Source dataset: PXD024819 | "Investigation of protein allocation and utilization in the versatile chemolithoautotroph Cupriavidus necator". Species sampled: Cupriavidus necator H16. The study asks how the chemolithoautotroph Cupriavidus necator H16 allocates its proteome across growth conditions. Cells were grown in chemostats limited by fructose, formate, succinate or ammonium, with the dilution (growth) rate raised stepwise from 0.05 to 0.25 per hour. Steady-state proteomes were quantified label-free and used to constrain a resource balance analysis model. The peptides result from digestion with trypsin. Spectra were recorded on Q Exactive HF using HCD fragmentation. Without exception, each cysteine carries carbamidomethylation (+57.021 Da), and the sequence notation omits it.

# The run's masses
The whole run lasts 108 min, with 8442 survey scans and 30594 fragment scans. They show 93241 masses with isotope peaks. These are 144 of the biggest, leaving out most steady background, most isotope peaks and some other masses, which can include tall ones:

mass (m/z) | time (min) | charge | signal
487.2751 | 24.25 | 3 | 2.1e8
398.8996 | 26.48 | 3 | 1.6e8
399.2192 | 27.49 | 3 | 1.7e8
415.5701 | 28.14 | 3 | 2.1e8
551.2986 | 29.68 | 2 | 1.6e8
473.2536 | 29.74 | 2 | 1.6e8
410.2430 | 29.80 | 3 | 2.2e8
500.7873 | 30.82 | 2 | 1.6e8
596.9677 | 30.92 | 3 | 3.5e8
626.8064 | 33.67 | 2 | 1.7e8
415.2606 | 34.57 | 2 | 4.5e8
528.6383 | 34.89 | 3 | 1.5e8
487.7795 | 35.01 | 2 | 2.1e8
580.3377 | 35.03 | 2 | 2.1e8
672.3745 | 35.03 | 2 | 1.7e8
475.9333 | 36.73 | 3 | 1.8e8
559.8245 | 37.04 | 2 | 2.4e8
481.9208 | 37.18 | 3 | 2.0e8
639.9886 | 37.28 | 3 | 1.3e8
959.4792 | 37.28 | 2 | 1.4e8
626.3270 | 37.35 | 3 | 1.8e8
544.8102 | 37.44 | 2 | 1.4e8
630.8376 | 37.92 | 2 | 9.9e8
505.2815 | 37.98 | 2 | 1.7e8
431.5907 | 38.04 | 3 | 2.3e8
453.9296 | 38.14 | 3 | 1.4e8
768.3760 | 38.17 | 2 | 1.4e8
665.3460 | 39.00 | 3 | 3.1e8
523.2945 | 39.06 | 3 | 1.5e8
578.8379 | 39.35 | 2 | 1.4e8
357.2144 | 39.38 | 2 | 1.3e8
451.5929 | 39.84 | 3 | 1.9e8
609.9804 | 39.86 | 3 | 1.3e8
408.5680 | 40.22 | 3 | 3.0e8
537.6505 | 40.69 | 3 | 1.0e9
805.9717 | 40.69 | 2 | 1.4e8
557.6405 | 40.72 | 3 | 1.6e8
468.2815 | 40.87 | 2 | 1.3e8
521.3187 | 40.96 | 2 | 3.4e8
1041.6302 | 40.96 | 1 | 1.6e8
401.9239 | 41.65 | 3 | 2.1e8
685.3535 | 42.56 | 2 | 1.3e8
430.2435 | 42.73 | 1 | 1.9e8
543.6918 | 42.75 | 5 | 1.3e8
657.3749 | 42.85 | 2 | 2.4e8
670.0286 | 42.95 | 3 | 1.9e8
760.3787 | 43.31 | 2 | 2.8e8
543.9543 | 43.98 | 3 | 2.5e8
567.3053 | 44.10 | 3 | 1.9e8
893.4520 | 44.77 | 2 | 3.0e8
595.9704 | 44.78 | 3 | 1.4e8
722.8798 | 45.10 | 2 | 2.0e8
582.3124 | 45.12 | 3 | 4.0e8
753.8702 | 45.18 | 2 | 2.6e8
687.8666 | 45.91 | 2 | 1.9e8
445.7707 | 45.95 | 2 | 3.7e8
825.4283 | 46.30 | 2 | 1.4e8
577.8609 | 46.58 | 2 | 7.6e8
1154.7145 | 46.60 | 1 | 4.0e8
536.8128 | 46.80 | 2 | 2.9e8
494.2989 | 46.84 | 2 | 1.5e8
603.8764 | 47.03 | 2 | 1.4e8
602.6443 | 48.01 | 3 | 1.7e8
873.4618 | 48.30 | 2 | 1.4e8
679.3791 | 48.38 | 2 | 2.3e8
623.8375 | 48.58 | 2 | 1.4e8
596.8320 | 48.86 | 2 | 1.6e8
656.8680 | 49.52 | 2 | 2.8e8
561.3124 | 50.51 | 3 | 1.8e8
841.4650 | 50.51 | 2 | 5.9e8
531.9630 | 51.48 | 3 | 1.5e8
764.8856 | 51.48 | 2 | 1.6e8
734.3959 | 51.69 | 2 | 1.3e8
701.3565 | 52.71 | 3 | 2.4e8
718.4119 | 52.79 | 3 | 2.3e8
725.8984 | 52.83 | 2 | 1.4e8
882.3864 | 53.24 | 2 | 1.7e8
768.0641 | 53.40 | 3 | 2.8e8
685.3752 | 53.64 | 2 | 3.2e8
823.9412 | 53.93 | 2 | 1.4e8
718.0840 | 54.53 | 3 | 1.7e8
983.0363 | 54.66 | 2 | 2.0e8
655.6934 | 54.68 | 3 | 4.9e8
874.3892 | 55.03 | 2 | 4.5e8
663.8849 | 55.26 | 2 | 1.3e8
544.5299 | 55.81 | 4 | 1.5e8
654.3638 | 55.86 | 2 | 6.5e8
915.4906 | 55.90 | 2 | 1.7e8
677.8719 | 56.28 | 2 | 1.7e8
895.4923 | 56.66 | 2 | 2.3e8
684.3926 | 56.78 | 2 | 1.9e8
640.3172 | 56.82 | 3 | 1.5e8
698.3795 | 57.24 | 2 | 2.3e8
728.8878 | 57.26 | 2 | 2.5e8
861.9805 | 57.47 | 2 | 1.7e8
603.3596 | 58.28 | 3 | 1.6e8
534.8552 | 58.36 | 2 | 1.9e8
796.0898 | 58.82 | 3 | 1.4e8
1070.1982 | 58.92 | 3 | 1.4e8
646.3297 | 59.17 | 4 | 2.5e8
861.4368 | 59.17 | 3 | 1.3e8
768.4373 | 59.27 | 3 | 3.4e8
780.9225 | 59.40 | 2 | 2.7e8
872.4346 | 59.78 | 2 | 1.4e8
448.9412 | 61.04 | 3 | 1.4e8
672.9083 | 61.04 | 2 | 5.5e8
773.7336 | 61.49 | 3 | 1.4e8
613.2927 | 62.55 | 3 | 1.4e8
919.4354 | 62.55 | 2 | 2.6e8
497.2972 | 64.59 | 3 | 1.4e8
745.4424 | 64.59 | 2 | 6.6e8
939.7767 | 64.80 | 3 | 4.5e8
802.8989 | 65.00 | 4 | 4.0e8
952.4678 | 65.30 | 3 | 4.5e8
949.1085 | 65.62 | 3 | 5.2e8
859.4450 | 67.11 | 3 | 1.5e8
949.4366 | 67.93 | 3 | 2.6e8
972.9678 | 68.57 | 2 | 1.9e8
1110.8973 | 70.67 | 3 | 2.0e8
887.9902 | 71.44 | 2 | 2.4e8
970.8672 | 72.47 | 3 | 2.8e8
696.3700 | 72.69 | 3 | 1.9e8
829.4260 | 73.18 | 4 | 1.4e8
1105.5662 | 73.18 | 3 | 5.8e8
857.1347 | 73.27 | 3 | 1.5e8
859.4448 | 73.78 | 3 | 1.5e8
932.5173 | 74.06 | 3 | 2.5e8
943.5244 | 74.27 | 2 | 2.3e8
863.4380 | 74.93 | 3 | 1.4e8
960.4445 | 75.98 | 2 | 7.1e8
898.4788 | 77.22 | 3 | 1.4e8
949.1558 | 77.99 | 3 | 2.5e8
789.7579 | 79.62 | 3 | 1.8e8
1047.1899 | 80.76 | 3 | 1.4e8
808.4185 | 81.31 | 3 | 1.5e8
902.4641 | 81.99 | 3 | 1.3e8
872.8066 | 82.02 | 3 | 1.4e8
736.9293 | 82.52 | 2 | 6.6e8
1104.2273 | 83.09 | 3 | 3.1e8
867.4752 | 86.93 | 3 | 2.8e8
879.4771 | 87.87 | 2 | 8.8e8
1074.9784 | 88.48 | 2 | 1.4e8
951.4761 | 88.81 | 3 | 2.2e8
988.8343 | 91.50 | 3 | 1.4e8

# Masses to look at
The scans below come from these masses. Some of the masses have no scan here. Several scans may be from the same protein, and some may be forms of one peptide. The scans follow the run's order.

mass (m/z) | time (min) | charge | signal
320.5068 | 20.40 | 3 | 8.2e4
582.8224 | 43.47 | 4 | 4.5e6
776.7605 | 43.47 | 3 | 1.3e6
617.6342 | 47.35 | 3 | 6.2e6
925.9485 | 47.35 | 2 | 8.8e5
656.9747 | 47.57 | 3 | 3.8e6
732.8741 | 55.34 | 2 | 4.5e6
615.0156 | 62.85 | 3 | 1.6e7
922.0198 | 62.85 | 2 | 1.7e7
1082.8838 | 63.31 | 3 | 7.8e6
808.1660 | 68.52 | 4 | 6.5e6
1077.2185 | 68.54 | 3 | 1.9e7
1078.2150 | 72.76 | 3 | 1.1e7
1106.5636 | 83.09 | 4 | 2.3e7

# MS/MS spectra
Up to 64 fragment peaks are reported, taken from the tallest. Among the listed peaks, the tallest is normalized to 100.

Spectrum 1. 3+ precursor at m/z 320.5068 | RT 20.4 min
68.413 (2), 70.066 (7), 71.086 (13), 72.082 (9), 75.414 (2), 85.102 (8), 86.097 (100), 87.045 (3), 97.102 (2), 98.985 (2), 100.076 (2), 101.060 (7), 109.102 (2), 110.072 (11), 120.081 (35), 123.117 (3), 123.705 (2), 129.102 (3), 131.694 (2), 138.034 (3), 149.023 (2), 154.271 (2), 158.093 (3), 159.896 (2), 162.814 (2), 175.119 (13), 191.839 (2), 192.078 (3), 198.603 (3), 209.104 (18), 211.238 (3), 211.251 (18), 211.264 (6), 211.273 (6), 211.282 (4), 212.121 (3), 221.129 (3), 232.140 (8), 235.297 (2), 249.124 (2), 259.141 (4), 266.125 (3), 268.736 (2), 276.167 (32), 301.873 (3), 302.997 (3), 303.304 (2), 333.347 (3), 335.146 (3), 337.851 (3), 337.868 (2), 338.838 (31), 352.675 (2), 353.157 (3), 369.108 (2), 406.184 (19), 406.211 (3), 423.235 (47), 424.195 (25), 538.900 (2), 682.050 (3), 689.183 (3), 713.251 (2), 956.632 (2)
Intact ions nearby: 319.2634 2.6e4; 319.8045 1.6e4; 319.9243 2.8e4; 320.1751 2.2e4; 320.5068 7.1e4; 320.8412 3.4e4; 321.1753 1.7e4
Ions assigned: 175.119 y1 +R; 276.167 y2 +T; 423.235 y3 +F; 212.121 y3(2+); 209.104 b2 +AH; 266.125 b3 +G; 353.157 b4 +S; 424.195 b5 +A; 158.093 y1-17; 259.141 y2-17; 406.211 y3-17; 335.146 b4-18; 406.184 b5-18; 221.129 internal FT-28; 249.124 internal FT; 86.097 immonium L/I; 110.072 immonium H; 120.081 immonium F
Peptide call: AHGSALFTR (0.99)

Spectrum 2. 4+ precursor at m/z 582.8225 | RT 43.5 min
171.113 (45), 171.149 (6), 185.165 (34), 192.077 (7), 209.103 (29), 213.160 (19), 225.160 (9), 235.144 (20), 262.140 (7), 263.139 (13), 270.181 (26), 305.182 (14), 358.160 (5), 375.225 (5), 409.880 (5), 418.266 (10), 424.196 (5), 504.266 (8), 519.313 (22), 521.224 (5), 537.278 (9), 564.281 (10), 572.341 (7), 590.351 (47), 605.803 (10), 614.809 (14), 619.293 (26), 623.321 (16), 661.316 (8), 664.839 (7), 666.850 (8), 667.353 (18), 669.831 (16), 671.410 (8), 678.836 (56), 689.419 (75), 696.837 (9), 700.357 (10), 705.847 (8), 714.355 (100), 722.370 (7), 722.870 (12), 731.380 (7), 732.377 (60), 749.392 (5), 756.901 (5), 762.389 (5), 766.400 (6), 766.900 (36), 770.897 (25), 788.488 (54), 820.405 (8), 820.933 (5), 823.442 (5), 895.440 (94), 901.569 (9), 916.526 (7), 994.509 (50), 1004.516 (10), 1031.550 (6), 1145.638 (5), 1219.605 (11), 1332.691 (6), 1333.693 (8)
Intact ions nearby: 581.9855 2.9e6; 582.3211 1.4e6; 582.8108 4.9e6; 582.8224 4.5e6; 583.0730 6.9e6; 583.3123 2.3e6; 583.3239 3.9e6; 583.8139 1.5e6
Ions assigned: 305.182 y3 +GTK; 418.266 y4 +L; 519.313 y5 +T; 590.351 y6 +A; 689.419 y7 +V; 788.488 y8 +V; 901.569 y9 +L; 209.103 b2 +AH; 424.196 b5 +GSA; 537.278 b6 +L; 564.281 b11(2+); 614.809 b12(2+) +T; 678.836 b13(2+) +Q; 714.355 b14(2+) +A; 770.897 b15(2+) +L; 572.341 y6-18; 671.410 y7-18; 605.803 b12-18(2+); 669.831 b13-18(2+); 705.847 b14-17(2+); 762.389 b15-17(2+); 171.113 internal VA; 185.165 internal LV-28; 213.160 internal LV; 270.181 internal VVA
Peptide call: AHGSALFTRGETQALVVATLGTK (0.99)

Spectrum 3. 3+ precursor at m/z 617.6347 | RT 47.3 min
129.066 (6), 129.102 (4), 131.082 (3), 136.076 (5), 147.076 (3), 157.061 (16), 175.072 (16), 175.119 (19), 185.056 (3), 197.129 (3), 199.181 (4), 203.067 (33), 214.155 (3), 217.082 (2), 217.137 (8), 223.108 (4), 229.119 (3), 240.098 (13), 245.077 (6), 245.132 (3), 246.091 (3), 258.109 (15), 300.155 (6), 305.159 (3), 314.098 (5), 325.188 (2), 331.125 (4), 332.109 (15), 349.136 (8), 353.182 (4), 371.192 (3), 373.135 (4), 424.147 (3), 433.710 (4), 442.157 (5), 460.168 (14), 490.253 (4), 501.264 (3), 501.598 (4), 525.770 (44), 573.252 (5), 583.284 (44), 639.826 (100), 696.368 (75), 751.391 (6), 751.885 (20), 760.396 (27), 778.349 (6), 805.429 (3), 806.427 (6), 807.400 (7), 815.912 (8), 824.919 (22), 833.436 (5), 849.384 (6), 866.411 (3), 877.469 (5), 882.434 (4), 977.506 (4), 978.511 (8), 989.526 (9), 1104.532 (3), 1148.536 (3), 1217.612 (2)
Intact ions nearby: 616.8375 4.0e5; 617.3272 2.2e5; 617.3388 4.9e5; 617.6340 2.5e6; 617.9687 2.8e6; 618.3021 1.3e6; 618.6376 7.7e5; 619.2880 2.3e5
Ions assigned: 175.119 y1 +R; 305.159 y4(2+) +YRD; 866.411 y7 +AGE; 433.710 y7(2+); 490.253 y8(2+) +L; 525.770 y9(2+) +A; 583.284 y10(2+) +D; 639.826 y11(2+) +I; 696.368 y12(2+) +I; 760.396 y13(2+) +Q; 824.919 y14(2+) +E; 882.434 y15(2+) +D; 203.067 b2 +SD; 332.109 b3 +E; 460.168 b4 +Q; 573.252 b5 +I; 778.349 y6-17; 849.384 y7-17; 1148.536 y10-17; 751.391 y13-18(2+); 751.885 y13-17(2+); 815.912 y14-18(2+); 185.056 b2-18; 314.098 b3-18; 442.157 b4-18; 175.072 a2; 129.066 internal AG; 217.082 internal DE-28; 229.119 internal ID; 240.098 internal EQ-18; 245.077 internal DE; 258.109 internal EQ; 300.155 internal IDA; 353.182 internal EQI-18; 371.192 internal EQI; 373.135 internal DEQ; 136.076 immonium Y
Peptide call: SDEQIIDALAGEYRDR (0.99)

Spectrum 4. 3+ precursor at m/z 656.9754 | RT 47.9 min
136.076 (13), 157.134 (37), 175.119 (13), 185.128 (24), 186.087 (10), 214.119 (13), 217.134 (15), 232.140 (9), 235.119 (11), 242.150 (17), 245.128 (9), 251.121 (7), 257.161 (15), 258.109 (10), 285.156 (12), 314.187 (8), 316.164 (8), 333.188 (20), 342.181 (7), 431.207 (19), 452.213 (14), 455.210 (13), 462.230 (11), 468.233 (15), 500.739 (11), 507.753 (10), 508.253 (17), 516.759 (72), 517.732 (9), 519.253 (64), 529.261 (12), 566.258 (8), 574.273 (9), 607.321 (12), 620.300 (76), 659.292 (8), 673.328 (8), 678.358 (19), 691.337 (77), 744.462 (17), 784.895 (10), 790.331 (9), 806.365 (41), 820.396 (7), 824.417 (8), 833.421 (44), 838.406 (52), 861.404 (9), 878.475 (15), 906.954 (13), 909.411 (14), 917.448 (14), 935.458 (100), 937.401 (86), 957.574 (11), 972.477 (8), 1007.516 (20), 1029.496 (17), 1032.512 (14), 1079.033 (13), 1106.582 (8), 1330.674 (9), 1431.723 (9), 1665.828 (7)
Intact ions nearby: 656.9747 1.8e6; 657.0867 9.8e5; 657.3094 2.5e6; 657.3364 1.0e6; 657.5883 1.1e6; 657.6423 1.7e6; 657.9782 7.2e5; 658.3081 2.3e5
Ions assigned: 175.119 y1 +R; 232.140 y2 +G; 333.188 y3 +T; 462.230 y4 +E; 519.253 y5 +G; 620.300 y6 +T; 691.337 y7 +A; 838.406 y8 +F; 935.458 y9 +P; 468.233 y9(2+); 1032.512 y10 +P; 516.759 y10(2+); 529.261 b4; 806.365 b6 +YN; 937.401 b7 +M; 517.732 b8(2+) +P; 566.258 b9(2+) +P; 316.164 y3-17; 673.328 y7-18; 820.396 y8-18; 917.448 y9-18; 507.753 y10-18(2+); 251.121 a2; 909.411 a7; 217.134 internal PF-28; 245.128 internal PF; 342.181 internal PPF; 136.076 immonium Y
Peptide call: FMLHYNMPPFATGETGR (0.99)

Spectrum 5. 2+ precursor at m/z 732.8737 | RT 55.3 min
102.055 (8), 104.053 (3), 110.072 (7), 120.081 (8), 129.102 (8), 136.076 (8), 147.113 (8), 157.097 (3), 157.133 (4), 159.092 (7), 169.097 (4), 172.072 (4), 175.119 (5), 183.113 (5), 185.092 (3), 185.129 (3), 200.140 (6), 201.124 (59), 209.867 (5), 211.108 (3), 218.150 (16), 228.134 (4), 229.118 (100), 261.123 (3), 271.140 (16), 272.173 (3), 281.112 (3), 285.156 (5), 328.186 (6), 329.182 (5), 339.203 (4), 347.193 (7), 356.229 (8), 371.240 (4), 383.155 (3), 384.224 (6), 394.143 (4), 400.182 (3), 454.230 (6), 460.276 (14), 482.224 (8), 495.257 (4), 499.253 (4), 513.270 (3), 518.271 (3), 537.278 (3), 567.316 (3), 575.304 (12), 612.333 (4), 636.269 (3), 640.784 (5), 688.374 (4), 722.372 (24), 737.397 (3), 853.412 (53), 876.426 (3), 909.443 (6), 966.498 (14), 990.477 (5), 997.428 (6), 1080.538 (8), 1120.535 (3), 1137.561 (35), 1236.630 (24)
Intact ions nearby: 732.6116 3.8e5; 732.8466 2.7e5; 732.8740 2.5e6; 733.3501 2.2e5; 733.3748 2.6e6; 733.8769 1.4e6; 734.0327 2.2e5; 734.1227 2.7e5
Ions assigned: 147.113 y1 +K; 218.150 y2 +A; 347.193 y3 +E; 460.276 y4 +L; 575.304 y5 +D; 722.372 y6 +F; 853.412 y7 +M; 966.498 y8 +I; 1080.538 y9 +N; 1137.561 y10 +G; 1236.630 y11 +V; 229.118 b2 +VE; 328.186 b3 +V; 499.253 b5 +GN; 612.333 b6 +I; 129.102 y1-18; 200.140 y2-18; 329.182 y3-18; 1120.535 y10-17; 211.108 b2-18; 482.224 b5-17; 201.124 a2; 157.097 internal VG; 172.072 internal GN; 228.134 internal NI; 271.140 internal VGN; 285.156 internal GNI; 384.224 internal VGNI; 394.143 internal MFD; 400.182 internal EVGN; 102.055 immonium E; 104.053 immonium M; 120.081 immonium F
Peptide call: VEVGNIMFDLEAK (0.99)

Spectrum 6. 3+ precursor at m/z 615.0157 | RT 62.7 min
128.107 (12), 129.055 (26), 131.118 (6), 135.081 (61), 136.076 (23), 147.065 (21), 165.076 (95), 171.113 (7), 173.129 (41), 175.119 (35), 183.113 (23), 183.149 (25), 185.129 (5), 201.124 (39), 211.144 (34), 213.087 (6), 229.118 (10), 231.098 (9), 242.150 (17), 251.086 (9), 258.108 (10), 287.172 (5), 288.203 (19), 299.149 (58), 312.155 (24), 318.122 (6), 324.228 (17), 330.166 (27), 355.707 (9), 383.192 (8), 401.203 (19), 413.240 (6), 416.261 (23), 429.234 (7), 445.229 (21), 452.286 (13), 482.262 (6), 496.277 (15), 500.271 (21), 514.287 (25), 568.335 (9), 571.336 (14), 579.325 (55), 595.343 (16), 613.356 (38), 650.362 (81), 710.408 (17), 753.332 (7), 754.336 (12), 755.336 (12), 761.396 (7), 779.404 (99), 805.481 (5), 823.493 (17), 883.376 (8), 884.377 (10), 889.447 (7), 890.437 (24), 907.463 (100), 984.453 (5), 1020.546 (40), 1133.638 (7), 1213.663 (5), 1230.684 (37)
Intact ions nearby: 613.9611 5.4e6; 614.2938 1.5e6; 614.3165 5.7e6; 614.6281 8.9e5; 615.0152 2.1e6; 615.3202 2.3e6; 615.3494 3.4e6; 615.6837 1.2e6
Ions assigned: 175.119 y1 +R; 288.203 y2 +L; 416.261 y3 +Q; 579.325 y4 +Y; 650.362 y5 +A; 779.404 y6 +E; 907.463 y7 +Q; 1020.546 y8 +L; 1133.638 y9 +L; 1230.684 y10 +P; 201.124 b2 +VT; 330.166 b3 +E; 429.234 b4 +V; 500.271 b5 +A; 613.356 b6 +L; 710.408 b7 +P; 823.493 b8 +L; 761.396 y6-18; 889.447 y7-18; 890.437 y7-17; 445.229 y7-18(2+); 1213.663 y10-17; 183.113 b2-18; 312.155 b3-18; 482.262 b5-18; 595.343 b6-18; 805.481 b8-18; 173.129 a2; 171.113 internal VA; 183.149 internal LP-28; 185.129 internal AL; 211.144 internal LP; 213.087 internal TE-18; 229.118 internal EV; 231.098 internal TE; 242.150 internal LQ; 258.108 internal QE; 324.228 internal LPL; 401.203 internal TEVA; 413.240 internal EVAL; 452.286 internal PLLQ; 136.076 immonium Y
Peptide call: VTEVALPLLQEAYQLR (0.99)

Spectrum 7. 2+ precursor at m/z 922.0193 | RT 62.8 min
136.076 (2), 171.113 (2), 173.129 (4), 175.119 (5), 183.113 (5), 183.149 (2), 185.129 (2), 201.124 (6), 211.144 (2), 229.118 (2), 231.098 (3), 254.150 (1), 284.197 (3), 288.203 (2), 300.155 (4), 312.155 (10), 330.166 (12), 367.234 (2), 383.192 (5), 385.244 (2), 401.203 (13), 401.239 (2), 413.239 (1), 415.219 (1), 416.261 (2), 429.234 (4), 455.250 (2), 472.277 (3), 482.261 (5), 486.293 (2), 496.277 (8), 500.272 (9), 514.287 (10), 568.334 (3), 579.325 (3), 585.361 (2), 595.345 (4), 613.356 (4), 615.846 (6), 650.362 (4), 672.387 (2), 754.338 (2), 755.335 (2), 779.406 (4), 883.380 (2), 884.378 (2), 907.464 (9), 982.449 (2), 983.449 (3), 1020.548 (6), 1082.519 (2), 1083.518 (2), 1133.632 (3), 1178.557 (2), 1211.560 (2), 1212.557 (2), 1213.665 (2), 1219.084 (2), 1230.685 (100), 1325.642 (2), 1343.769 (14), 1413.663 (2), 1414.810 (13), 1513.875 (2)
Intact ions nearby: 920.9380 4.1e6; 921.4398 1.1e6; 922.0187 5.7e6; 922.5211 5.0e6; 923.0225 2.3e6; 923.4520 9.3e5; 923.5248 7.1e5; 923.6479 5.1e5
The same neutral mass as scan 6, in a different charge state and at about the same time. Shared peaks include that scan's y3, y4, y5, y6, y7, y8, y9 and y10.
Ions assigned: 175.119 y1 +R; 288.203 y2 +L; 416.261 y3 +Q; 579.325 y4 +Y; 650.362 y5 +A; 779.406 y6 +E; 907.464 y7 +Q; 1020.548 y8 +L; 1133.632 y9 +L; 1230.685 y10 +P; 615.846 y10(2+); 1343.769 y11 +L; 672.387 y11(2+); 1414.810 y12 +A; 1513.875 y13 +V; 201.124 b2 +VT; 330.166 b3 +E; 429.234 b4 +V; 500.272 b5 +A; 613.356 b6 +L; 1213.665 y10-17; 183.113 b2-18; 312.155 b3-18; 482.261 b5-18; 595.345 b6-18; 173.129 a2; 401.239 a4; 472.277 a5; 585.361 a6; 171.113 internal VA; 183.149 internal LP-28; 185.129 internal AL; 211.144 internal LP; 229.118 internal EV; 231.098 internal TE; 284.197 internal VAL; 300.155 internal EVA; 401.203 internal TEVA; 413.239 internal EVAL; 136.076 immonium Y
Peptide call: VTEVALPLLQEAYQLR (0.99)

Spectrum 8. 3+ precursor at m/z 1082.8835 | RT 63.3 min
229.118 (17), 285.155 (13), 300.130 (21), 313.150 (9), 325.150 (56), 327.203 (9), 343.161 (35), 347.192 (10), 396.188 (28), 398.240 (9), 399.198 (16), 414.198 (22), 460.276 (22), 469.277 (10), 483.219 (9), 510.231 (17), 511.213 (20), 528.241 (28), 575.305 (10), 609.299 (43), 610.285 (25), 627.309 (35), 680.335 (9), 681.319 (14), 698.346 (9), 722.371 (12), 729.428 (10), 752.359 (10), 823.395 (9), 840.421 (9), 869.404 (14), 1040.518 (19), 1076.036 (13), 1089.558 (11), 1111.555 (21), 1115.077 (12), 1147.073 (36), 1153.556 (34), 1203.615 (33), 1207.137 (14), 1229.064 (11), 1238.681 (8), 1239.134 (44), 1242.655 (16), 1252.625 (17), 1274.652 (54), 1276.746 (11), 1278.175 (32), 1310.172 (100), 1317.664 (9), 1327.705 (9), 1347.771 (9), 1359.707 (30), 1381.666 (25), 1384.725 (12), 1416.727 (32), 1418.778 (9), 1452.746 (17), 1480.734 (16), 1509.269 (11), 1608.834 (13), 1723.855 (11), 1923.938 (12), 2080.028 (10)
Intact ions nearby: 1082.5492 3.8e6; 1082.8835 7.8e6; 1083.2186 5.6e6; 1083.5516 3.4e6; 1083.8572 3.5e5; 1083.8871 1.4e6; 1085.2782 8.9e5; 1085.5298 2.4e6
Ions assigned: 347.192 y3 +EAK; 460.276 y4 +L; 575.305 y5 +D; 722.371 y6 +F; 869.404 y7 +M(+15.99); 1153.556 y10 +GNI; 1252.625 y11 +V; 1381.666 y12 +E; 1480.734 y13 +V; 1608.834 y14 +K; 1723.855 y15 +D; 1923.938 y17 +EA; 2080.028 y19 +GV; 1040.518 y19(2+); 1076.036 y20(2+) +A; 1111.555 y21(2+) +A; 1147.073 y22(2+) +A; 1203.615 y23(2+) +L; 1239.134 y24(2+) +A; 1274.652 y25(2+) +A; 1310.172 y26(2+) +A; 1359.707 y27(2+) +V; 1416.727 y28(2+) +N; 1509.269 y30(2+) +NA; 229.118 b2 +EV; 343.161 b3 +N; 414.198 b4 +A; 528.241 b5 +N; 627.309 b6 +V; 698.346 b7 +A; 840.421 b9 +AA; 1089.558 y10-64; 1317.664 y12-64; 1115.077 y22-64(2+); 1207.137 y24-64(2+); 1242.655 y25-64(2+); 1278.175 y26-64(2+); 1327.705 y27-64(2+); 1384.725 y28-64(2+); 325.150 b3-18; 396.188 b4-18; 510.231 b5-18; 511.213 b5-17; 609.299 b6-18; 610.285 b6-17; 680.335 b7-18; 681.319 b7-17; 752.359 b8-17; 823.395 b9-17; 285.155 internal VNA; 300.130 internal NAN; 327.203 internal AAAL; 399.198 internal VNAN
Peptide call: EVNANVAAALAAAGVEADKVEVGNIM(+15.99)FDLEAK via the M+1 peak (0.99)

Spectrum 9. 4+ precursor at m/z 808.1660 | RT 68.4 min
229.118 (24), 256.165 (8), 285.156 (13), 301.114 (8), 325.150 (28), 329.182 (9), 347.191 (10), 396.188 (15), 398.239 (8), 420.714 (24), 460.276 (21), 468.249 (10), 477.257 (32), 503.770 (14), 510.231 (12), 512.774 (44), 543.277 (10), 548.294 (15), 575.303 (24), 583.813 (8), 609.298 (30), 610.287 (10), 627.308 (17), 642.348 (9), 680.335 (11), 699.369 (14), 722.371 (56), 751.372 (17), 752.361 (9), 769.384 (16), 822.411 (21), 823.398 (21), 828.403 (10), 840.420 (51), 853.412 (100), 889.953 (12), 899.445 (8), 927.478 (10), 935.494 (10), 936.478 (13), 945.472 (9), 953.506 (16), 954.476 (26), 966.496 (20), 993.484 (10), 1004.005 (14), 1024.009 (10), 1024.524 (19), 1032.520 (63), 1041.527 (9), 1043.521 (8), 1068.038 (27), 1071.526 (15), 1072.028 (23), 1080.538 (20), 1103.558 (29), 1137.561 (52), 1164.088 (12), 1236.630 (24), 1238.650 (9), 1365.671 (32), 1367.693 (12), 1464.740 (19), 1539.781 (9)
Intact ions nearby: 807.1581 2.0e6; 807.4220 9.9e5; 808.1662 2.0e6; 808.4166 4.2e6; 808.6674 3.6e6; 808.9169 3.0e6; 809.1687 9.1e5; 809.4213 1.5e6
Compared with scan 5, this peptide measures about 1764.90 Da heavier. Shared peaks include that scan's y4, y5, y6, y7, y8, y9, y10 and y11.
Ions assigned: 347.191 y3 +EAK; 460.276 y4 +L; 575.303 y5 +D; 722.371 y6 +F; 853.412 y7 +M; 966.496 y8 +I; 1080.538 y9 +N; 1137.561 y10 +G; 1236.630 y11 +V; 1365.671 y12 +E; 1464.740 y13 +V; 889.953 y16(2+) +ADK; 954.476 y17(2+) +E; 1004.005 y18(2+) +V; 1032.520 y19(2+) +G; 1068.038 y20(2+) +A; 1103.558 y21(2+) +A; 229.118 b2 +EV; 627.308 b6; 769.384 b8 +AA; 840.420 b9 +A; 953.506 b10 +L; 329.182 y3-18; 945.472 y17-18(2+); 1024.009 y19-17(2+); 325.150 b3-18; 396.188 b4-18; 510.231 b5-18; 609.298 b6-18; 610.287 b6-17; 680.335 b7-18; 751.372 b8-18; 752.361 b8-17; 822.411 b9-18; 823.398 b9-17; 935.494 b10-18; 936.478 b10-17; 256.165 internal AAL; 285.156 internal VNA
Peptide call: EVNANVAAALAAAGVEADKVEVGNIMFDLEAK (0.99)

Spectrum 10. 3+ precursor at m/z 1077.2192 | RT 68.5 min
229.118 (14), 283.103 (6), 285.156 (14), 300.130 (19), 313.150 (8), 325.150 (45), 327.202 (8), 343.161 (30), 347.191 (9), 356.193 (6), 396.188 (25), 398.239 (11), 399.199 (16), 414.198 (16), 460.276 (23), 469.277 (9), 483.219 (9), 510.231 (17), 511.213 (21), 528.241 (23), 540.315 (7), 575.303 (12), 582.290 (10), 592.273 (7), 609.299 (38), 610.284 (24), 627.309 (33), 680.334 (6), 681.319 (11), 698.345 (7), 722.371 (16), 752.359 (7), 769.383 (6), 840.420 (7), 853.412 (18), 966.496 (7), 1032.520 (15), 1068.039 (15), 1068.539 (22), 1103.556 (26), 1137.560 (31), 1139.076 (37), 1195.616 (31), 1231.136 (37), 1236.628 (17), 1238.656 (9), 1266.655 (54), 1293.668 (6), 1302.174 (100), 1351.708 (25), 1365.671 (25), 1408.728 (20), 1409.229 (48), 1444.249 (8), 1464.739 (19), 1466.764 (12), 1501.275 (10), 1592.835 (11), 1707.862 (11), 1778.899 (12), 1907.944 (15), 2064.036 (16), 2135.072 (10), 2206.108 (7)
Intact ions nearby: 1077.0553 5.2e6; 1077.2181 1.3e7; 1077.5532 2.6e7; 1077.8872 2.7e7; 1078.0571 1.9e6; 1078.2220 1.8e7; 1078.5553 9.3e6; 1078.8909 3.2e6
The same neutral mass as scan 9, at another charge and at about the same time. Recurring here: that scan's y8, y10, y11, y12, y13, y19(2+), y20(2+) and y21(2+).
Ions assigned: 347.191 y3 +EAK; 460.276 y4 +L; 575.303 y5 +D; 722.371 y6 +F; 853.412 y7 +M; 966.496 y8 +I; 1137.560 y10 +GN; 1236.628 y11 +V; 1365.671 y12 +E; 1464.739 y13 +V; 1592.835 y14 +K; 1707.862 y15 +D; 1778.899 y16 +A; 1907.944 y17 +E; 2064.036 y19 +GV; 1032.520 y19(2+); 2135.072 y20 +A; 1068.039 y20(2+); 2206.108 y21 +A; 1103.556 y21(2+); 1139.076 y22(2+) +A; 1195.616 y23(2+) +L; 1231.136 y24(2+) +A; 1266.655 y25(2+) +A; 1302.174 y26(2+) +A; 1351.708 y27(2+) +V; 1408.728 y28(2+) +N; 1444.249 y29(2+) +A; 1501.275 y30(2+) +N; 229.118 b2 +EV; 343.161 b3 +N; 414.198 b4 +A; 528.241 b5 +N; 627.309 b6 +V; 698.345 b7 +A; 769.383 b8 +A; 840.420 b9 +A; 1293.668 y26-17(2+); 325.150 b3-18; 396.188 b4-18; 510.231 b5-18; 511.213 b5-17; 609.299 b6-18; 610.284 b6-17; 680.334 b7-18; 681.319 b7-17; 752.359 b8-17; 285.156 internal VNA; 300.130 internal NAN; 327.202 internal AAAL; 356.193 internal ANVA; 399.199 internal VNAN; 1068.539 y20(2+) iso1; 1409.229 y28(2+) iso1
Peptide call: EVNANVAAALAAAGVEADKVEVGNIMFDLEAK (0.99)

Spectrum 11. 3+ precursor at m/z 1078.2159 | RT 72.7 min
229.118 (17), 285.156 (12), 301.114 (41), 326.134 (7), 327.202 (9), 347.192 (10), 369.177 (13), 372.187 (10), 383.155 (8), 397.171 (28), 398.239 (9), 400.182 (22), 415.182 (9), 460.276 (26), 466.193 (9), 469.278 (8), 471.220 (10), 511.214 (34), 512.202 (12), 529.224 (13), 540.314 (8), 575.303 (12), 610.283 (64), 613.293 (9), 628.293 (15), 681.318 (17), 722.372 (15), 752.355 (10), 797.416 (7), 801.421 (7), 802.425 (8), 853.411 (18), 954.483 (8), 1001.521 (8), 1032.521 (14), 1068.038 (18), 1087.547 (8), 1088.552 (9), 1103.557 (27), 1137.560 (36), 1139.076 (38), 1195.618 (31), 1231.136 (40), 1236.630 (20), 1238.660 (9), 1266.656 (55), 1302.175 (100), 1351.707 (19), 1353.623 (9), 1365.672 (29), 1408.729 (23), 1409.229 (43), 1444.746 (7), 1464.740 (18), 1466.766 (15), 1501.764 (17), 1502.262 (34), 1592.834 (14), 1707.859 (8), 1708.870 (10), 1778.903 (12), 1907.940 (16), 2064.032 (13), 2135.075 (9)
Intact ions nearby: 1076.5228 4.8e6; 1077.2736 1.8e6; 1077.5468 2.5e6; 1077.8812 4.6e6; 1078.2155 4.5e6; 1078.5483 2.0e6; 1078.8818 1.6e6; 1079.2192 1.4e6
Ions assigned: 347.192 y3 +EAK; 460.276 y4 +L; 575.303 y5 +D; 722.372 y6 +F; 853.411 y7 +M; 1137.560 y10 +GNI; 1236.630 y11 +V; 1365.672 y12 +E; 1464.740 y13 +V; 1592.834 y14 +K; 1707.859 y15 +D; 1778.903 y16 +A; 1907.940 y17 +E; 2064.032 y19 +GV; 1032.521 y19(2+); 2135.075 y20 +A; 1068.038 y20(2+); 1103.557 y21(2+) +A; 1139.076 y22(2+) +A; 1195.618 y23(2+) +L; 1231.136 y24(2+) +A; 1266.656 y25(2+) +A; 1302.175 y26(2+) +A; 1351.707 y27(2+) +V; 1408.729 y28(2+) +N; 1501.764 y30(2+) +N(+0.98)A; 229.118 b2 +EV; 415.182 b4 +N(+0.98)A; 529.224 b5 +N; 628.293 b6 +V; 954.483 b10; 326.134 b3-18; 397.171 b4-18; 511.214 b5-18; 512.202 b5-17; 610.283 b6-18; 681.318 b7-18; 752.355 b8-18; 285.156 internal ANV; 301.114 internal N(+0.98)AN; 327.202 internal AAAL; 400.182 internal VN(+0.98)AN; 1409.229 y28(2+) iso1; 1502.262 y30(2+) iso1; 1708.870 y15 iso1
Peptide call: EVN(+0.98)ANVAAALAAAGVEADKVEVGNIMFDLEAK via the M+2 peak (0.90)

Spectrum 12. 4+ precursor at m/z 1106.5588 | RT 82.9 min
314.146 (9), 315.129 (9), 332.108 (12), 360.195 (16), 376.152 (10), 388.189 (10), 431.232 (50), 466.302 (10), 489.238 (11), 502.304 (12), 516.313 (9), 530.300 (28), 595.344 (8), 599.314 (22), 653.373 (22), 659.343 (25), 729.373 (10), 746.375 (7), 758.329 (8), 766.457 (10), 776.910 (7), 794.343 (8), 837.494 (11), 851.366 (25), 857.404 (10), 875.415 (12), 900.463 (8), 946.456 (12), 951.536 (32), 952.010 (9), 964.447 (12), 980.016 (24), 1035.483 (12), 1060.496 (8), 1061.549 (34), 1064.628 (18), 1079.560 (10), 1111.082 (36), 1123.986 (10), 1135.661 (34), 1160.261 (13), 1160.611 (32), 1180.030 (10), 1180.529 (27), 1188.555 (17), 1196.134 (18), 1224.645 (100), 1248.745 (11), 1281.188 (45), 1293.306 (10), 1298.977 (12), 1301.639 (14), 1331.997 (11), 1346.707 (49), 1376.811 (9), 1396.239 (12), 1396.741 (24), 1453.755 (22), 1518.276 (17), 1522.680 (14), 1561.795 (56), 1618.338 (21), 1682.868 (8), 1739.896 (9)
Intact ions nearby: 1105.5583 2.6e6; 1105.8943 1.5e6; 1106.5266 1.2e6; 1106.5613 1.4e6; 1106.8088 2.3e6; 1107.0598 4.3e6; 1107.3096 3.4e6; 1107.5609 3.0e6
Ions assigned: 516.313 y4; 653.373 y5 +H; 766.457 y6 +I; 837.494 y7 +A; 951.536 y8 +N; 1064.628 y9 +I; 1135.661 y10 +A; 1248.745 y11 +I; 1376.811 y12 +Q; 980.016 y17(2+); 1061.549 y18(2+) +Y; 1111.082 y19(2+) +V; 1160.611 y20(2+) +V; 1196.134 y21(2+) +A; 1224.645 y22(2+) +G; 1281.188 y23(2+) +L; 1346.707 y24(2+) +M; 1396.239 y25(2+) +V; 1453.755 y26(2+) +D; 1518.276 y27(2+) +E; 1561.795 y28(2+) +S; 1618.338 y29(2+) +L; 431.232 b4; 530.300 b5 +V; 659.343 b6 +E; 746.375 b7 +S; 875.415 b8 +E; 946.456 b9 +A; 1060.496 b10 +N; 1188.555 b11 +Q; 1301.639 b12 +L; 466.302 b5-64; 595.344 b6-64; 857.404 b8-18; 502.304 a5; 314.146 internal ANQ; 315.129 internal EAN; 332.108 internal SED; 360.195 internal VLM(+15.99); 376.152 internal M(+15.99)VE; 489.238 internal LM(+15.99)VE; 1396.741 y25(2+) iso1
Peptide call: AVLM(+15.99)VESEANQLSEDVMLGAVVYGHEQMQIAINAIHELVR (0.99)

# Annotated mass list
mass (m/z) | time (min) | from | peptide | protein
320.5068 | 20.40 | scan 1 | AHGSALFTR | pnp
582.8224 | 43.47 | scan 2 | AHGSALFTRGETQALVVATLGTK | pnp
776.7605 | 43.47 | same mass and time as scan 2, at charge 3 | AHGSALFTRGETQALVVATLGTK | pnp
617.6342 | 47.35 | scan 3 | SDEQIIDALAGEYRDR | pnp
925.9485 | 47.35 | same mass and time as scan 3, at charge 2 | SDEQIIDALAGEYRDR | pnp
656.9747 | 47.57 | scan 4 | FMLHYNMPPFATGETGR | pnp
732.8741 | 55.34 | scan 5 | VEVGNIMFDLEAK | pnp
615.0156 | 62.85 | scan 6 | VTEVALPLLQEAYQLR | pnp
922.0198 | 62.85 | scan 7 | VTEVALPLLQEAYQLR | pnp
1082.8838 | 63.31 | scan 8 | EVNANVAAALAAAGVEADKVEVGNIM(+15.99)FDLEAK via the M+1 peak | pnp
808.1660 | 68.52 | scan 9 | EVNANVAAALAAAGVEADKVEVGNIMFDLEAK | pnp
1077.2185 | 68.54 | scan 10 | EVNANVAAALAAAGVEADKVEVGNIMFDLEAK | pnp
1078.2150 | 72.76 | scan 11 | EVN(+0.98)ANVAAALAAAGVEADKVEVGNIMFDLEAK via the M+2 peak | pnp
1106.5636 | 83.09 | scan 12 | AVLM(+15.99)VESEANQLSEDVMLGAVVYGHEQMQIAINAIHELVR | pnp

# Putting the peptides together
- Scans 1, 2, 3, 4, 5, 6, 7, 8, 9, 10, 11 and 12: 8 peptides of Polyribonucleotide nucleotidyltransferase (pnp, Q0KCT4). These scans cover residues 187-226, 248-263, 274-305 and 339-394 of its 723 residues.